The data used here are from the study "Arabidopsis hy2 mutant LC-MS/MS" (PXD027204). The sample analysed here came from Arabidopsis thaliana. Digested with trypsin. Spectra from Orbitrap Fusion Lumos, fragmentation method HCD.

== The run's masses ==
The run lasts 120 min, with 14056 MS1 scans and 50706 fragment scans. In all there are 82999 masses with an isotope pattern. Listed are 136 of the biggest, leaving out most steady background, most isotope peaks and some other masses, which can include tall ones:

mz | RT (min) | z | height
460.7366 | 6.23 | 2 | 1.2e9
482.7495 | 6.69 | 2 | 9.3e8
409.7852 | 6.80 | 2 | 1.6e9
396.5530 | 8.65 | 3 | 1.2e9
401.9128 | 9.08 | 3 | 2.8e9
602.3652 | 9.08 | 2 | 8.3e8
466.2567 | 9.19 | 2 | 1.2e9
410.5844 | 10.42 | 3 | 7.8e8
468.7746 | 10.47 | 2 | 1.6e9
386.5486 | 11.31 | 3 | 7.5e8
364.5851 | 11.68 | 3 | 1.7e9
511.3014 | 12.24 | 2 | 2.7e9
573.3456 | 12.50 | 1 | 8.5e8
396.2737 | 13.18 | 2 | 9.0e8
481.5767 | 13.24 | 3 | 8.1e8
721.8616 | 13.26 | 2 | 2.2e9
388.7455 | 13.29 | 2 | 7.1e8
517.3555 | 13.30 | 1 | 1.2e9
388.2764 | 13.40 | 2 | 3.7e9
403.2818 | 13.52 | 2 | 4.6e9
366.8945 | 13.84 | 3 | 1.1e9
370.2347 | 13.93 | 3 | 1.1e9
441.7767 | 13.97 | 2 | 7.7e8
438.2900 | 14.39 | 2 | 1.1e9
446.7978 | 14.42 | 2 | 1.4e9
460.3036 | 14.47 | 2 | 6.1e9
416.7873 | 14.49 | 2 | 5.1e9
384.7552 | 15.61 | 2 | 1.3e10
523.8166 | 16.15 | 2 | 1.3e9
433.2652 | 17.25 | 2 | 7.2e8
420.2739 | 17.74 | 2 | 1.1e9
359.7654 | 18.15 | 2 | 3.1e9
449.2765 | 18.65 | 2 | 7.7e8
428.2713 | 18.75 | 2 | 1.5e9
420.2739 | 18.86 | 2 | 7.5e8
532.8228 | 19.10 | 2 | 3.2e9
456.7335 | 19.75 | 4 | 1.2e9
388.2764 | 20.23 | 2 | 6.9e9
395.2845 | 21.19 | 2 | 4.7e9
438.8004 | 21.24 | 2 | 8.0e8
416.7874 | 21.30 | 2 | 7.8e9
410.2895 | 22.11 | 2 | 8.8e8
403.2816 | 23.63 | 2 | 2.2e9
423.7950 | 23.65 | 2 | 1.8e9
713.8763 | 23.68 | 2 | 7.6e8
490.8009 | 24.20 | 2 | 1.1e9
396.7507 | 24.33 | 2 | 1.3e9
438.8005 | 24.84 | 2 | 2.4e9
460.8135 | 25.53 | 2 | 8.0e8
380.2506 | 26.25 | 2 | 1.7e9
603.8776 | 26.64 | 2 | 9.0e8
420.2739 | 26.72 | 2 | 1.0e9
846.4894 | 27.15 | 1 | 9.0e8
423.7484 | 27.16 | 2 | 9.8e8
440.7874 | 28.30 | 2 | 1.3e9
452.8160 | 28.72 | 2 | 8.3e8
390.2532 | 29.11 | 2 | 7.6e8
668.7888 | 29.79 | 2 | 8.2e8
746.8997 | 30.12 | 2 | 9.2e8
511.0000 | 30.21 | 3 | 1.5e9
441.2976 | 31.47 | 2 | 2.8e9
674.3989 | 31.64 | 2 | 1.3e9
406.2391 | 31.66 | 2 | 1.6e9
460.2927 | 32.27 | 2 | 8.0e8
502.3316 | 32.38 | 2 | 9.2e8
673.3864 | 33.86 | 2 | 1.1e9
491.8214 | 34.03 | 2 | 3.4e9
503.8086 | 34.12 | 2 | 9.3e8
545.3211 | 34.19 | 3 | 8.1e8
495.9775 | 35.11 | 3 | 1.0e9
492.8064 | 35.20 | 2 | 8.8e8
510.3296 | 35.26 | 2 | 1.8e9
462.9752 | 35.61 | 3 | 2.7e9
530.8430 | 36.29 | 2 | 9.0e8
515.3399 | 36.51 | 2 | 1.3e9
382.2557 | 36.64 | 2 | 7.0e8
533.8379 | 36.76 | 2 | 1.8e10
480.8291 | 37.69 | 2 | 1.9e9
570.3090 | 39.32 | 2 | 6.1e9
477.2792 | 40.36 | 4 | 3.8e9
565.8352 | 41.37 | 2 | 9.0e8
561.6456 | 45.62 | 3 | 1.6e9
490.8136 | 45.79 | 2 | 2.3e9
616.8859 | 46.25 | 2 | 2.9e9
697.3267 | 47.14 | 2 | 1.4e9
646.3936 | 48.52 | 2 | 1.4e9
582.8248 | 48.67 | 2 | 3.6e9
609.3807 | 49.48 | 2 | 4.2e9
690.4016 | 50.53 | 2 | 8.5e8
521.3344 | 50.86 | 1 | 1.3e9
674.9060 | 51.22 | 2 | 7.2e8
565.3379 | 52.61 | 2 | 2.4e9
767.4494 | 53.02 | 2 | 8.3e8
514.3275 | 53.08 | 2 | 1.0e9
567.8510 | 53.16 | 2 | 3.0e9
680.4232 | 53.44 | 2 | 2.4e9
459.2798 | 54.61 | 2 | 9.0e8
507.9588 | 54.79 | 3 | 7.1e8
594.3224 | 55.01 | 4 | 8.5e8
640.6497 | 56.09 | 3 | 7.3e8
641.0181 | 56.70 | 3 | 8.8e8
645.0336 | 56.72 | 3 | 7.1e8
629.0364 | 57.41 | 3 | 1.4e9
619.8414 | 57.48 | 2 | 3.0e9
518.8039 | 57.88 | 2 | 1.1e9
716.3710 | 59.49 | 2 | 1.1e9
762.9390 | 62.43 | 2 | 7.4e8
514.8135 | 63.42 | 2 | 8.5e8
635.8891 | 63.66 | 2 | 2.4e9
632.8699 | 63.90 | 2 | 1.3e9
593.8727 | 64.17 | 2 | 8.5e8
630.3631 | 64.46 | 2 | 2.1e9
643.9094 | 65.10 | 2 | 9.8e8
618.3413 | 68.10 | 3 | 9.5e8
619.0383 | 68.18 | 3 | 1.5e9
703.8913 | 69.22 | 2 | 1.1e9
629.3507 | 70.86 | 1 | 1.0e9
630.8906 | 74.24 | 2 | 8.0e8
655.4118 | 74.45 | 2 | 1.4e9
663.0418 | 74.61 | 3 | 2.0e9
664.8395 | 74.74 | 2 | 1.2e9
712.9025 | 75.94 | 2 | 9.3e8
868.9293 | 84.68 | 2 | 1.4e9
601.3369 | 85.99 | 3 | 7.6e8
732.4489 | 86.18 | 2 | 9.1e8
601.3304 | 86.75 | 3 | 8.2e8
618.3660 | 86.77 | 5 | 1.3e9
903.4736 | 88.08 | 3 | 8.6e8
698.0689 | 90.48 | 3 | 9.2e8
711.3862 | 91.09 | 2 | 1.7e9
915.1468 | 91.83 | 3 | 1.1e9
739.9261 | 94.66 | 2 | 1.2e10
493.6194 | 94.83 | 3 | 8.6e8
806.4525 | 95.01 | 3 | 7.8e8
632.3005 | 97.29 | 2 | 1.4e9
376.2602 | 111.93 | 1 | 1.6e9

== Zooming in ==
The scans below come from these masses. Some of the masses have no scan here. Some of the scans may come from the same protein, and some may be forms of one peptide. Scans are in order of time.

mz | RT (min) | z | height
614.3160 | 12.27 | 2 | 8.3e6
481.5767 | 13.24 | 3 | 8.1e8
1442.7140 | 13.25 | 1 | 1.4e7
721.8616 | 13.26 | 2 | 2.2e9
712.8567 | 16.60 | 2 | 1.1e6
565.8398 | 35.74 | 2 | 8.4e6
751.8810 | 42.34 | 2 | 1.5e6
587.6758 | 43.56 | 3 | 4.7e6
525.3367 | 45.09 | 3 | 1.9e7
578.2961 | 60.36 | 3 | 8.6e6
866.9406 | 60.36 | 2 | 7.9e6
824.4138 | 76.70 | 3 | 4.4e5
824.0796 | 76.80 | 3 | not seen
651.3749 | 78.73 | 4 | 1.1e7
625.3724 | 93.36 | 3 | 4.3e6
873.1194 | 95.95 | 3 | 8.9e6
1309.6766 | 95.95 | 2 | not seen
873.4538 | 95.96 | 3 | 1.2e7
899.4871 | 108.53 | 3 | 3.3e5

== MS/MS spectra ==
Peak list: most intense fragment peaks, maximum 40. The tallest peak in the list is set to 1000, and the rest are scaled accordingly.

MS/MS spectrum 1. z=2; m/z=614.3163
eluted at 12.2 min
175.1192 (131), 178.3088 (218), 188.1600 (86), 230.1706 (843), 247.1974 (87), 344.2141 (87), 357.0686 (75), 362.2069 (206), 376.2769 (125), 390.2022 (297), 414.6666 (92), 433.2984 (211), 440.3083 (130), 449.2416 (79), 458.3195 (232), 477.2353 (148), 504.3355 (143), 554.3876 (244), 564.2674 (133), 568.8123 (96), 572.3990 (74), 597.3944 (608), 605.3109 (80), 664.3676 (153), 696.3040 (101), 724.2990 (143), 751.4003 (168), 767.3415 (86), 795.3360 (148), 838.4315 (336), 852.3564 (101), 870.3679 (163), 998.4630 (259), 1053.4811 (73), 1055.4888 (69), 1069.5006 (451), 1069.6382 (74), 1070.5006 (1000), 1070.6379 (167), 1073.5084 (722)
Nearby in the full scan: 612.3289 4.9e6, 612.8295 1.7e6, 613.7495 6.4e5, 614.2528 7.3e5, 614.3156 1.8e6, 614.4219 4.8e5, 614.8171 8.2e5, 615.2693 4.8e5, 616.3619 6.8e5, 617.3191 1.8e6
Proposed peptides:
1) [TMT6plex]-C[Carbamidomethyl]SSC[Carbamidomethyl]AGK[TMT6plex] (very high)
Matched peaks: intact tag 230.1706 | a1 362.2069 | y1 376.2769 | b1 390.2022 | y2 433.2984 | a2 449.2416 | b2 477.2353 | y3 504.3355 | b3 564.2674 | prec-H2O^2+ 605.3109 | y4 664.3676 | a4 696.3040 | b4 724.2990 | y5 751.4003 | a5 767.3415 | b5 795.3360 | y6 838.4315 | b6 852.3564

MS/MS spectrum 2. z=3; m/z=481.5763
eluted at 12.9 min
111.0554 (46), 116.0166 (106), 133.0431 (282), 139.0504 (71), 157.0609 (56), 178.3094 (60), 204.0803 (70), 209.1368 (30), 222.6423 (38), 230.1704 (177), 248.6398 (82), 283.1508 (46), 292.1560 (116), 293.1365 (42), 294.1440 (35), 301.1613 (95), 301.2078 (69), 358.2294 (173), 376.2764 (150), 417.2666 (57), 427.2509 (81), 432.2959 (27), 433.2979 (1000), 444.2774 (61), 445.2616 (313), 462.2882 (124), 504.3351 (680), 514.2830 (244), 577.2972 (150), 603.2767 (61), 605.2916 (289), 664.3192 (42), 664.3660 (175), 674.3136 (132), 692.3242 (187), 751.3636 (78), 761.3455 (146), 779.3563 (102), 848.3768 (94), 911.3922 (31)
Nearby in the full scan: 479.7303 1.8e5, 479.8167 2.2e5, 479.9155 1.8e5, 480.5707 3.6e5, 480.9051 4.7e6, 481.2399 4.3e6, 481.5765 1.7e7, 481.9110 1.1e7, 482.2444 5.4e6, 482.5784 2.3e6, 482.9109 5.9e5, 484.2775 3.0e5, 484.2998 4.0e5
Relative to scan 1, this peptide measures about 215.09 Da heavier. Recurring here: that scan's y1, y2, y3 and y4. Moved by the same mass: scan 1's b1 to 605.2916 (b4 here), b2 to 692.3242 (b5 here), b3 to 779.3563 (b6 here).
Proposed peptides:
1) [TMT6plex]-AGSC[Carbamidomethyl]SSC[Carbamidomethyl]AGK[TMT6plex] (very high)
Matched peaks: C(cam) immonium 133.0431 | intact tag 230.1704 | b1 301.2078 | b2 358.2294 | y1 376.2764 | a3 417.2666 | b3-H2O 427.2509 | y2 433.2979 | b3 445.2616 | y3 504.3351 | a4 577.2972 | b4 605.2916 | y4 664.3660 | b5-H2O 674.3136 | b5 692.3242 | a6 751.3636 | b6-H2O 761.3455 | b6 779.3563

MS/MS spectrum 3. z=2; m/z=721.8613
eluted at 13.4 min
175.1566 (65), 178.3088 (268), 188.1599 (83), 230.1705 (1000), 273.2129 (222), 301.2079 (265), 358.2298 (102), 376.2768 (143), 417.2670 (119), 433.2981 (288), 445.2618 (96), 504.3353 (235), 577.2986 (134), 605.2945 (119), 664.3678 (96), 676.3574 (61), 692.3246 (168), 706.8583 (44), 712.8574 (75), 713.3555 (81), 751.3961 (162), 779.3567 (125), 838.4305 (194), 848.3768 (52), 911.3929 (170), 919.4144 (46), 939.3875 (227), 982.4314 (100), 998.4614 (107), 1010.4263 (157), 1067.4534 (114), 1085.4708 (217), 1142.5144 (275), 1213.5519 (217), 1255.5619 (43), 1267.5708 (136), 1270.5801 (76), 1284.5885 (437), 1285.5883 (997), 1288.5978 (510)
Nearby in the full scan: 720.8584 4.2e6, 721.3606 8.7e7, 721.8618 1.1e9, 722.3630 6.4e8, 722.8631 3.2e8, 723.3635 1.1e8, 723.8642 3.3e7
Same neutral mass as scan 2, in a different charge state. The peaks in common include scan 2's b3, b4, b5, b6, y1, y2, y3 and y4.
Proposed peptides:
1) [TMT6plex]-AGSC[Carbamidomethyl]SSC[Carbamidomethyl]AGK[TMT6plex] (very high)
Matched peaks: intact tag 230.1705 | a1 273.2129 | b1 301.2079 | b2 358.2298 | y1 376.2768 | a3 417.2670 | y2 433.2981 | b3 445.2618 | y3 504.3353 | a4 577.2986 | b4 605.2945 | y4 664.3678 | b5 692.3246 | prec-H2O^2+ 712.8574 | prec-NH3^2+ 713.3555 | y5 751.3961 | b6 779.3567 | y6 838.4305 | a7 911.3929 | b7 939.3875 | a8 982.4314 | y7 998.4614 | b8 1010.4263 | b9 1067.4534 | y9 1142.5144

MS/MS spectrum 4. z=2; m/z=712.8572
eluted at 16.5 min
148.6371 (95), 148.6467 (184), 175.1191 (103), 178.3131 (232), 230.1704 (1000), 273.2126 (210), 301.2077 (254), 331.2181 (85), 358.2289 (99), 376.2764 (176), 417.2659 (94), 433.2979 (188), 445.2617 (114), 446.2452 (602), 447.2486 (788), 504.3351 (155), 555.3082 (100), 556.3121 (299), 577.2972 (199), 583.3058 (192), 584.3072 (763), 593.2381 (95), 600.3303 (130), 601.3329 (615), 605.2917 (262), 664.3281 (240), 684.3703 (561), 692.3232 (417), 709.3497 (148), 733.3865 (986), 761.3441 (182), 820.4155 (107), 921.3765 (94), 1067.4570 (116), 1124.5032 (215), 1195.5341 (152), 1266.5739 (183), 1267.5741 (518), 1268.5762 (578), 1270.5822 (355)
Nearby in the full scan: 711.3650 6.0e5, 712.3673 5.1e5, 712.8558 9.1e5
Against scan 2, this peptide measures about 18.01 Da lighter. The peaks in common include that scan's b1, b2, b3, b4, b5, y1, y2 and y3. Moved by the same mass: scan 2's b6 to 761.3441.
Proposed peptides:
1) [TMT6plex]-AGSC[Carbamidomethyl]SS[Dehydrated]C[Carbamidomethyl]AGK[TMT6plex] (high)
Matched peaks: intact tag 230.1704 | a1 273.2126 | b1 301.2077 | b2 358.2289 | y1 376.2764 | a3 417.2659 | y2 433.2979 | b3 445.2617 | y3 504.3351 | a4 577.2972 | b4 605.2917 | a5 664.3281 | b5 692.3232 | y5 733.3865 | b6 761.3441 | y6 820.4155 | b7 921.3765 | y9 1124.5032

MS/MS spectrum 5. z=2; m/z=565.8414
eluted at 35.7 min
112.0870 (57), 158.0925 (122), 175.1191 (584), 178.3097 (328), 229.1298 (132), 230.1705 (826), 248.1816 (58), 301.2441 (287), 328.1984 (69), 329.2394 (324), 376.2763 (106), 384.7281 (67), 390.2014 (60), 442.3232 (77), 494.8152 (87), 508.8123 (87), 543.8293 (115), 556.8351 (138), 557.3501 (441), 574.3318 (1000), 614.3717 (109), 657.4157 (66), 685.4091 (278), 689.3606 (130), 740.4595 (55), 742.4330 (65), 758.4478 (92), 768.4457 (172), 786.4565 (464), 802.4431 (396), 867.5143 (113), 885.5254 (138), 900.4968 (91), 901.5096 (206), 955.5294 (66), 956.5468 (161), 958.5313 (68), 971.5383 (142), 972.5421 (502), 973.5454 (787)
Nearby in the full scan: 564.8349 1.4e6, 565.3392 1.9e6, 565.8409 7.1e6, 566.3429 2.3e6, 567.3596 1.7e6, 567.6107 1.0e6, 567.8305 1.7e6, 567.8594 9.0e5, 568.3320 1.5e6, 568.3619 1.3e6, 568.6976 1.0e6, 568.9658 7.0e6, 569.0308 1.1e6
Proposed peptides:
1) [TMT6plex]-VLDGATVAR (very high)
Matched peaks: R-NH3 immonium 112.0870 | y1-NH3 158.0925 | y1 175.1191 | y2-NH3 229.1298 | intact tag 230.1705 | a1 301.2441 | y3-NH3 328.1984 | b1 329.2394 | b2 442.3232 | prec-H2O^2+ 556.8351 | b3 557.3501 | y6 574.3318 | b4 614.3717 | a5 657.4157 | b5 685.4091 | y7 689.3606 | b6-H2O 768.4457 | b6 786.4565 | y8 802.4431 | b7-H2O 867.5143 | b7 885.5254

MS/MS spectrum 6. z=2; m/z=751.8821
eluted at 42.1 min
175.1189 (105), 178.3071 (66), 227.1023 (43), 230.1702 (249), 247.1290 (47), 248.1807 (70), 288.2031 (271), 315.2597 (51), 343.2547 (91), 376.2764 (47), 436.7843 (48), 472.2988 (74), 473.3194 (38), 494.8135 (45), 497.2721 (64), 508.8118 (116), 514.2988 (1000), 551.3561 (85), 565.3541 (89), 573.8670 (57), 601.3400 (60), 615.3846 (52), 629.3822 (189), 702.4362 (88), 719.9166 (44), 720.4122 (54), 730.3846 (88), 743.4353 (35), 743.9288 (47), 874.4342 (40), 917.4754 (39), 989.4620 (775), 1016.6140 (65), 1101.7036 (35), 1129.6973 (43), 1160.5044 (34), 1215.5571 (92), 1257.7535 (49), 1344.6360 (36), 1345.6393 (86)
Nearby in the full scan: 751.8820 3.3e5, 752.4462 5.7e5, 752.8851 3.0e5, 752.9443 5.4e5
Proposed peptides:
1) [TMT6plex]-LEEESGDPELR (very high)
Matched peaks: y1 175.1189 | internal PE 227.1023 | intact tag 230.1702 | y2 288.2031 | a1 315.2597 | b1 343.2547 | b2 472.2988 | y4-NH3 497.2721 | y4 514.2988 | b3 601.3400 | b4 730.3846 | b6 874.4342 | b7 989.4620 | y10 1160.5044 | b9 1215.5571

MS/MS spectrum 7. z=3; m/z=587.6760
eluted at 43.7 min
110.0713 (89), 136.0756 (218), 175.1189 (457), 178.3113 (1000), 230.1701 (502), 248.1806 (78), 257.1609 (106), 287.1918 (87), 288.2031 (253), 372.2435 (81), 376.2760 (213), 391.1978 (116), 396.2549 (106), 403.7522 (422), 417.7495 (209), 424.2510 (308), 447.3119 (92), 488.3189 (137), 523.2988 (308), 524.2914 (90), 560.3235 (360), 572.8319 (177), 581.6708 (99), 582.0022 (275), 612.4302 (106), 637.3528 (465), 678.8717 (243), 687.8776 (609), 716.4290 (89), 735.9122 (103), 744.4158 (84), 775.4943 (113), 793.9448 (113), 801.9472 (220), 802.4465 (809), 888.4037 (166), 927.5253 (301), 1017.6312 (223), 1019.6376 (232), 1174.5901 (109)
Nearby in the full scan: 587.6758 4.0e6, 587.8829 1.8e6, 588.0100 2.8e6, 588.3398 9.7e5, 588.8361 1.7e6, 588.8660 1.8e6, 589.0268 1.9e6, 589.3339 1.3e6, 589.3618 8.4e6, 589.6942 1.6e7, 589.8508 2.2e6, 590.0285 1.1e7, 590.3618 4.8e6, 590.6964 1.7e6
Proposed peptides:
1) [TMT6plex]-K[TMT6plex]SC[Carbamidomethyl]PNVETIVR (very high)
Matched peaks: y1 175.1189 | intact tag 230.1701 | y2-NH3 257.1609 | b3^2+ 417.7495 | y4 488.3189 | b5^2+ 523.2988 | b6^2+ 572.8319 | prec-H2O^3+ 581.6708 | prec-NH3^3+ 582.0022 | b7^2+ 637.3528 | b8-H2O^2+ 678.8717 | b8^2+ 687.8776 | y6 716.4290 | b9-NH3^2+ 735.9122 | b9^2+ 744.4158 | b10^2+ 793.9448 | y8 927.5253 | y10 1174.5901

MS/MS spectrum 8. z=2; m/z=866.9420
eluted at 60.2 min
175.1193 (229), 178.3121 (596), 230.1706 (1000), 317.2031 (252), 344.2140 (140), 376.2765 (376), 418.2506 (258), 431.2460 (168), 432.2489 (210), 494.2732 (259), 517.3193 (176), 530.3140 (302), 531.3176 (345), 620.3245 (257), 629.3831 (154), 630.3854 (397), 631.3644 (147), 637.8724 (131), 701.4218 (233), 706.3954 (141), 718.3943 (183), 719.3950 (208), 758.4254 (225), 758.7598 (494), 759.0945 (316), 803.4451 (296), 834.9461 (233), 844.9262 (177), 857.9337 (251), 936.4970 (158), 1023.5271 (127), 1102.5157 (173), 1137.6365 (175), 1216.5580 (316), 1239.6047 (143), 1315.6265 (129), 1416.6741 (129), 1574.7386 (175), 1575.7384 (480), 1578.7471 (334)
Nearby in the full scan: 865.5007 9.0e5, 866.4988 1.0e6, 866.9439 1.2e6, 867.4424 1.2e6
Proposed peptides:
1) [TMT6plex]-STVNSFASSEATFR (very high)
Matched peaks: y1 175.1193 | intact tag 230.1706 | b1 317.2031 | b2 418.2506 | y4 494.2732 | b3 517.3193 | b4 631.3644 | b5 718.3943 | prec-H2O^2+ 857.9337 | b7 936.4970 | b8 1023.5271 | y10 1102.5157 | y11 1216.5580 | b10 1239.6047 | y12 1315.6265 | y13 1416.6741

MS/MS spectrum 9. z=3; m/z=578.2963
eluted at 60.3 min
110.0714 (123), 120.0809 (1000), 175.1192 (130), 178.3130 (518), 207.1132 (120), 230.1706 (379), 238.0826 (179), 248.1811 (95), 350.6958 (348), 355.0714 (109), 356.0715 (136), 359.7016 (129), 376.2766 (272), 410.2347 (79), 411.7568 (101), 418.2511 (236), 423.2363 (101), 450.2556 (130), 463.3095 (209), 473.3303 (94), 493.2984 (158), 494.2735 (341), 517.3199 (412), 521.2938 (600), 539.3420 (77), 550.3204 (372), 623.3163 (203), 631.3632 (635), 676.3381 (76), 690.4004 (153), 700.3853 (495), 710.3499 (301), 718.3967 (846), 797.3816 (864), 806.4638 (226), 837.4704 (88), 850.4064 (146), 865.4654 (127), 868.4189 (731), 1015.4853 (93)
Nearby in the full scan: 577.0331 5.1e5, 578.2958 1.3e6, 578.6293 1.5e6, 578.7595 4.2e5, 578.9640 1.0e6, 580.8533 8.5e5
Same neutral mass as scan 8, in a different charge state and at about the same time. The peaks in common include scan 8's b2, b3, b4, b5, y1 and y4.
Proposed peptides:
1) [TMT6plex]-STVNSFASSEATFR (very high)
Matched peaks: F immonium 120.0809 | y1 175.1192 | intact tag 230.1706 | b2 418.2511 | y3 423.2363 | y4 494.2735 | b3 517.3199 | y5 623.3163 | b4 631.3632 | a5 690.4004 | b5-H2O 700.3853 | y6 710.3499 | b5 718.3967 | y7 797.3816 | a6 837.4704 | y8-H2O 850.4064 | b6 865.4654 | y8 868.4189 | y9 1015.4853

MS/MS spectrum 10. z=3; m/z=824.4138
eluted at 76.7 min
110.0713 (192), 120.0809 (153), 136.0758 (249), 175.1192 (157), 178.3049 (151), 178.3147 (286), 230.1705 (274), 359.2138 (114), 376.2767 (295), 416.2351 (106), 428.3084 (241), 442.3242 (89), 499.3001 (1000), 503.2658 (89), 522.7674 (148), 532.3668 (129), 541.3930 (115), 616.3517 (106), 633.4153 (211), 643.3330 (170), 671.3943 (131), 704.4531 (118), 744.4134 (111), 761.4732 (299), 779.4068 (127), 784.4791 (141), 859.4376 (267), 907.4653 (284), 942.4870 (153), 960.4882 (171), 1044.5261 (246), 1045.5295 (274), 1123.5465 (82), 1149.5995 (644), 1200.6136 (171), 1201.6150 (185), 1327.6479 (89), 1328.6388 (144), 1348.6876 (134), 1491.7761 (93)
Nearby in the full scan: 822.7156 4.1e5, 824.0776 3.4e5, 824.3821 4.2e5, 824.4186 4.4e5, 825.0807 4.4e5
Proposed peptides:
1) [TMT6plex]-ADSLQDTYFGVHQEQLYAR via the M+1 peak (very high)
Matched peaks: H immonium 110.0713 | F immonium 120.0809 | Y immonium 136.0758 | y1 175.1192 | intact tag 230.1705 | b2 416.2351 | b3 503.2658 | y8^2+ 522.7674 | b4 616.3517 | b5 744.4134 | y6 779.4068 | b6 859.4376 | y7 907.4653 | b7 960.4882 | y8 1044.5261 | y8 M+1 1045.5295 | b8 1123.5465 | y10 1200.6136 | y10 M+1 1201.6150 | b10 1327.6479

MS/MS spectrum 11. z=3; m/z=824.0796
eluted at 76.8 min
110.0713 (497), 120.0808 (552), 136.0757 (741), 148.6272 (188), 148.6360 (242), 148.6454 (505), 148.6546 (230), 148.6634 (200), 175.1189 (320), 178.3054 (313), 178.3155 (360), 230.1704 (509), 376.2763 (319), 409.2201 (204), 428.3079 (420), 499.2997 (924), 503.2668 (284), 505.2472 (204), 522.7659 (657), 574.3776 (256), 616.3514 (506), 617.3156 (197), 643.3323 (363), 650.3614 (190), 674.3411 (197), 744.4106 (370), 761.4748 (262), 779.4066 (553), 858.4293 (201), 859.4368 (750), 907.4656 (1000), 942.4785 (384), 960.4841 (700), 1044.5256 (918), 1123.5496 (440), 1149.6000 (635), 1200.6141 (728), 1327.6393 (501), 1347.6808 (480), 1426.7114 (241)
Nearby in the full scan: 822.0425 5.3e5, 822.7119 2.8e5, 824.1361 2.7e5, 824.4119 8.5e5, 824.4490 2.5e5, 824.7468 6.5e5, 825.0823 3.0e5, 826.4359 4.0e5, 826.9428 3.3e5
Proposed peptides:
1) [TMT6plex]-ADSLQDTYFGVHQEQLYAR (very high)
Matched peaks: H immonium 110.0713 | F immonium 120.0808 | Y immonium 136.0757 | y1 175.1189 | intact tag 230.1704 | y3 409.2201 | b3 503.2668 | y8^2+ 522.7659 | b4 616.3514 | y5 650.3614 | y11^2+ 674.3411 | b5 744.4106 | y6 779.4066 | b6 859.4368 | y7 907.4656 | b7-H2O 942.4785 | b7 960.4841 | y8 1044.5256 | b8 1123.5496 | y10 1200.6141 | b10 1327.6393 | y11 1347.6808 | b11 1426.7114

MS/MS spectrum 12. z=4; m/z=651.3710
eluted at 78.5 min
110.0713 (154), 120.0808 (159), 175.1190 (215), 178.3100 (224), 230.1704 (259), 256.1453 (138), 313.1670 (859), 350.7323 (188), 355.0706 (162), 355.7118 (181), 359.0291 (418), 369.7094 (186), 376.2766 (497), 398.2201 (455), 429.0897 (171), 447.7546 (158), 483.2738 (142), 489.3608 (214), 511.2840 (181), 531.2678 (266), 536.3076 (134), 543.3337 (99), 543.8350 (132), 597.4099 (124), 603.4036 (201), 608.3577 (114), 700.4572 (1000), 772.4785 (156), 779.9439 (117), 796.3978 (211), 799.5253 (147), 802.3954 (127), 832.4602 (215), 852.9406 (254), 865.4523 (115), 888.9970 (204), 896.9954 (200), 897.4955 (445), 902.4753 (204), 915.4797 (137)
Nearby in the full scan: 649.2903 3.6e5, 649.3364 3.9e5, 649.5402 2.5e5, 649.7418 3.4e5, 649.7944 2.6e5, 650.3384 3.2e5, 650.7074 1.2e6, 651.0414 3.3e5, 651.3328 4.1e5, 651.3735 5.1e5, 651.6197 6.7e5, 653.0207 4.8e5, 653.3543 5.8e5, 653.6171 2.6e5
Proposed peptides:
1) [TMT6plex]-GSHNIGVAMATEHGLVVPNIK[TMT6plex] (very high)
Matched peaks: H immonium 110.0713 | intact tag 230.1704 | b3^2+ 256.1453 | b4^2+ 313.1670 | y4^2+ 350.7323 | b5^2+ 369.7094 | y1 376.2766 | b6^2+ 398.2201 | b7^2+ 447.7546 | b8^2+ 483.2738 | y2 489.3608 | b3 511.2840 | b14^3+ 531.2678 | y3 603.4036 | y4 700.4572 | b14^2+ 796.3978 | y5 799.5253 | b15^2+ 852.9406 | b16^2+ 902.4753

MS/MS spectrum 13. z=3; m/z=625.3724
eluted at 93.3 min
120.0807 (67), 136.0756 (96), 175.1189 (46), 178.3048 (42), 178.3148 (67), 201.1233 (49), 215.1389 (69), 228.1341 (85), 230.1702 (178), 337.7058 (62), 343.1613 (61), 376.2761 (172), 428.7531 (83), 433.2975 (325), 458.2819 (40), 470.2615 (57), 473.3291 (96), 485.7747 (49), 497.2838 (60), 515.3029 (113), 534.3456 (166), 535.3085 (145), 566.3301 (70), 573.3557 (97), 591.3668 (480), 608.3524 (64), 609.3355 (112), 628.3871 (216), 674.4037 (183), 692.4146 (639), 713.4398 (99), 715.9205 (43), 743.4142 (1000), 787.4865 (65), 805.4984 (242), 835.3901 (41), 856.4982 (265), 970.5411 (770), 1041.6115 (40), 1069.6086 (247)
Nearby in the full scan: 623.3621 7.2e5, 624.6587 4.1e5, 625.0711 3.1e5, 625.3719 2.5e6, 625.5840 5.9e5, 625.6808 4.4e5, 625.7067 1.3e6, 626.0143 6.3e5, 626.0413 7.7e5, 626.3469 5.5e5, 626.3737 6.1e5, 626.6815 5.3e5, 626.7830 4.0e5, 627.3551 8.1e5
Proposed peptides:
1) [TMT6plex]-DLGIDINVITGTGK[TMT6plex] (very high)
Matched peaks: internal IT 215.1389 | internal IN 228.1341 | intact tag 230.1702 | y5-H2O^2+ 337.7058 | internal DIN 343.1613 | y1 376.2761 | y2 433.2975 | b2 458.2819 | b3 515.3029 | y3 534.3456 | y4-H2O 573.3557 | y4 591.3668 | b4 628.3871 | y5-H2O 674.4037 | y5 692.4146 | b5 743.4142 | y6-H2O 787.4865 | y6 805.4984 | b6 856.4982 | b7 970.5411 | a8 1041.6115 | b8 1069.6086

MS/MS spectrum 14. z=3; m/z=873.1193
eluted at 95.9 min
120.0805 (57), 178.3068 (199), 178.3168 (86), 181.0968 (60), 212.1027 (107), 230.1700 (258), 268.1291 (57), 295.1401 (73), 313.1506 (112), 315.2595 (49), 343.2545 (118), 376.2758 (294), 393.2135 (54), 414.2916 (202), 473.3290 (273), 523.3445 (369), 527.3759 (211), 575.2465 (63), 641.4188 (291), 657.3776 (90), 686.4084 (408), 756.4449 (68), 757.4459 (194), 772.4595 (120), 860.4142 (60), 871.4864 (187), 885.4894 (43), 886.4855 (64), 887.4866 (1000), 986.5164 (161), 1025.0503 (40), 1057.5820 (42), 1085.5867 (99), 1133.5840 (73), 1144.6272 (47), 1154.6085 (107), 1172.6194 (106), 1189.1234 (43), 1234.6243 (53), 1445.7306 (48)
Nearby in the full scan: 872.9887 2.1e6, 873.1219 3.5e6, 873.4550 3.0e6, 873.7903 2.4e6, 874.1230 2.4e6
Proposed peptides:
1) [TMT6plex]-IAINMDPTSPNTFDNAYFK[TMT6plex] (very high)
Matched peaks: F immonium 120.0805 | internal PN 212.1027 | intact tag 230.1700 | internal PNT-H2O 295.1401 | internal PNT 313.1506 | a1 315.2595 | b1 343.2545 | y1 376.2758 | b2 414.2916 | y2 523.3445 | b3 527.3759 | internal PNTFD 575.2465 | b4 641.4188 | y3 686.4084 | y4 757.4459 | b5 772.4595 | y5 871.4864 | b6 887.4866 | y6 986.5164 | b8 1085.5867 | y7 1133.5840 | a9 1144.6272 | b9-H2O 1154.6085 | b9 1172.6194 | y8 1234.6243 | y10 1445.7306

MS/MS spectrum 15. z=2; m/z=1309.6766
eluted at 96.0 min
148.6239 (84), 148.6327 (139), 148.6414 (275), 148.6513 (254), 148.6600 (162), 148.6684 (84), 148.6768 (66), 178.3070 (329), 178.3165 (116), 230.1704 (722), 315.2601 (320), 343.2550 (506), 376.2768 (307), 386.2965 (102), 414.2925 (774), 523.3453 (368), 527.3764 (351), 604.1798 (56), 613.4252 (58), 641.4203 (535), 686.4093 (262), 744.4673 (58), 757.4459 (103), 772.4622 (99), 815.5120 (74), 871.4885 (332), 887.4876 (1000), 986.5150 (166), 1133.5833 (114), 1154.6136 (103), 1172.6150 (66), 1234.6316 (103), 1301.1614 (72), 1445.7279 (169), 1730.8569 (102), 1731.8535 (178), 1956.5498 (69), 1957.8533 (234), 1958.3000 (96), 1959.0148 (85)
Proposed peptides:
1) [TMT6plex]-IAINMDPTSPNTFDNAYFK[TMT6plex] via the M+1 peak (very high)
Matched peaks: intact tag 230.1704 | a1 315.2601 | b1 343.2550 | y1 376.2768 | a2 386.2965 | b2 414.2925 | y2 523.3453 | b3 527.3764 | a4 613.4252 | b4 641.4203 | y3 686.4093 | a5 744.4673 | y4 757.4459 | b5 772.4622 | y5 871.4885 | b6 887.4876 | y6 986.5150 | y7 1133.5833 | b9-H2O 1154.6136 | b9 1172.6150 | y8 1234.6316 | y10 1445.7279 | y13 1730.8569 | y13 M+1 1731.8535

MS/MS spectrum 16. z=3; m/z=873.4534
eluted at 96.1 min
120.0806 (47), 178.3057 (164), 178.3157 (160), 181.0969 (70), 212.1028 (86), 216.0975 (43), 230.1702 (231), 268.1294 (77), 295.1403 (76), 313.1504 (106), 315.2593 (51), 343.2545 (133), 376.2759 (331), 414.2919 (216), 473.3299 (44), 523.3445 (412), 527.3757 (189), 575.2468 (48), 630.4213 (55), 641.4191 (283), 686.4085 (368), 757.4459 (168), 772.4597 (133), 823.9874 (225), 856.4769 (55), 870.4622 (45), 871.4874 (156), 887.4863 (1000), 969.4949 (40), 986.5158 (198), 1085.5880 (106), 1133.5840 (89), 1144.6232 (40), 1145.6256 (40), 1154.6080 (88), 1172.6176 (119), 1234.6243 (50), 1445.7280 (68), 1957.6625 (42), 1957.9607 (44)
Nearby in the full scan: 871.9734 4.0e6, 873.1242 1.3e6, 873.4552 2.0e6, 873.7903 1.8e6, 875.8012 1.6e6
Proposed peptides:
1) [TMT6plex]-IAINMDPTSPNTFDNAYFK[TMT6plex] via the M+1 peak (very high)
Matched peaks: F immonium 120.0806 | internal PN 212.1028 | internal NT 216.0975 | intact tag 230.1702 | internal PNT-H2O 295.1403 | internal PNT 313.1504 | a1 315.2593 | b1 343.2545 | y1 376.2759 | b2 414.2919 | y2 523.3445 | b3 527.3757 | internal PNTFD 575.2468 | b4 641.4191 | y3 686.4085 | y4 757.4459 | b5 772.4597 | b6-NH3 870.4622 | y5 871.4874 | b6 887.4863 | y6-NH3 969.4949 | y6 986.5158 | b8 1085.5880 | y7 1133.5840 | a9 1144.6232 | a9 M+1 1145.6256 | b9-H2O 1154.6080 | b9 1172.6176 | y8 1234.6243 | y10 1445.7280

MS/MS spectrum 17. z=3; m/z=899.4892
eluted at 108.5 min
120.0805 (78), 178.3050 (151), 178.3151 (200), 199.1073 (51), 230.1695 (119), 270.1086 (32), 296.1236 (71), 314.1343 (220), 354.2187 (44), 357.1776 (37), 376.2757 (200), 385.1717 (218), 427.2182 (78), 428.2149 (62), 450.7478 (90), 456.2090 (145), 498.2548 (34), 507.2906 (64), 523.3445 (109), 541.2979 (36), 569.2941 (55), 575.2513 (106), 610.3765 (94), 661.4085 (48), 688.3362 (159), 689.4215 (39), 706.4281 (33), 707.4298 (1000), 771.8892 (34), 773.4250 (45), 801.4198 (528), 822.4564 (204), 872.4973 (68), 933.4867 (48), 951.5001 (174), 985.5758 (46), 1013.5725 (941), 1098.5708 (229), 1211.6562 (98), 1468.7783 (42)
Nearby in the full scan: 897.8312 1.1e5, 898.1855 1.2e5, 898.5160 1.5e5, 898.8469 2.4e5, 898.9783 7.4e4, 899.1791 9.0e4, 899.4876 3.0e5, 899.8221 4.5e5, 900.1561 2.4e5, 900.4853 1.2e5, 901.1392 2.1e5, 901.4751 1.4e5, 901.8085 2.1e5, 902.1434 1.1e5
Proposed peptides: unidentified

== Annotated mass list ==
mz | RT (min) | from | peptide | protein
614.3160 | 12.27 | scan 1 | [TMT6plex]-C[Carbamidomethyl]SSC[Carbamidomethyl]AGK[TMT6plex] | FD2 (or a close relative)
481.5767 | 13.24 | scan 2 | [TMT6plex]-AGSC[Carbamidomethyl]SSC[Carbamidomethyl]AGK[TMT6plex] | FD2 (or a close relative)
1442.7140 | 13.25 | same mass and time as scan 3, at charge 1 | [TMT6plex]-AGSC[Carbamidomethyl]SSC[Carbamidomethyl]AGK[TMT6plex] | FD2 (or a close relative)
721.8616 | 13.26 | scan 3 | [TMT6plex]-AGSC[Carbamidomethyl]SSC[Carbamidomethyl]AGK[TMT6plex] | FD2 (or a close relative)
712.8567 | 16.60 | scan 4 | [TMT6plex]-AGSC[Carbamidomethyl]SS[Dehydrated]C[Carbamidomethyl]AGK[TMT6plex] | FD2 (or a close relative)
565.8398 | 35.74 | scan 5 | [TMT6plex]-VLDGATVAR | BCE2
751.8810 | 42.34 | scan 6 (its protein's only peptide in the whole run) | [TMT6plex]-LEEESGDPELR | TWD40-1 (rests on one peptide)
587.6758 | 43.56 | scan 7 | [TMT6plex]-K[TMT6plex]SC[Carbamidomethyl]PNVETIVR | PER16
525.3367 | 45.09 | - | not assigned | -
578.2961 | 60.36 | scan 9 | [TMT6plex]-STVNSFASSEATFR | PER16
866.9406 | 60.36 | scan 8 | [TMT6plex]-STVNSFASSEATFR | PER16
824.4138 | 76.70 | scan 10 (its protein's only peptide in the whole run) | [TMT6plex]-ADSLQDTYFGVHQEQLYAR via the M+1 peak | HCAR (rests on one peptide)
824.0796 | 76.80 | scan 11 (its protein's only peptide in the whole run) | [TMT6plex]-ADSLQDTYFGVHQEQLYAR | HCAR (rests on one peptide)
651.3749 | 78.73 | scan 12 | [TMT6plex]-GSHNIGVAMATEHGLVVPNIK[TMT6plex] | BCE2
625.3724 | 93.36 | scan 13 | [TMT6plex]-DLGIDINVITGTGK[TMT6plex] | BCE2
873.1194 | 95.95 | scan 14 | [TMT6plex]-IAINMDPTSPNTFDNAYFK[TMT6plex] | PER16
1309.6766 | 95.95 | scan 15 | [TMT6plex]-IAINMDPTSPNTFDNAYFK[TMT6plex] via the M+1 peak | PER16
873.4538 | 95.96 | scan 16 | [TMT6plex]-IAINMDPTSPNTFDNAYFK[TMT6plex] via the M+1 peak | PER16
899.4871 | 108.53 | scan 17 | not assigned | -

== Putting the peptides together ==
- Scans 1, 2, 3 and 4: 2 peptides of Ferredoxin-2, chloroplastic (FD2, P16972). These scans cover residues 93-102 of its 148 residues. Each could also come from a close relative.
- Scans 5, 12 and 13: 3 peptides of Lipoamide acyltransferase component of branched-chain alpha-keto acid dehydrogenase complex, mitochondrial (BCE2, Q9M7Z1). These scans cover residues 194-207, 341-361 and 455-463 of its 483 residues.
- Scans 7, 8, 9, 14, 15 and 16: 3 peptides of Peroxidase 16 (PER16, Q96518). These scans cover residues 32-42, 238-256 and 279-292 of its 323 residues.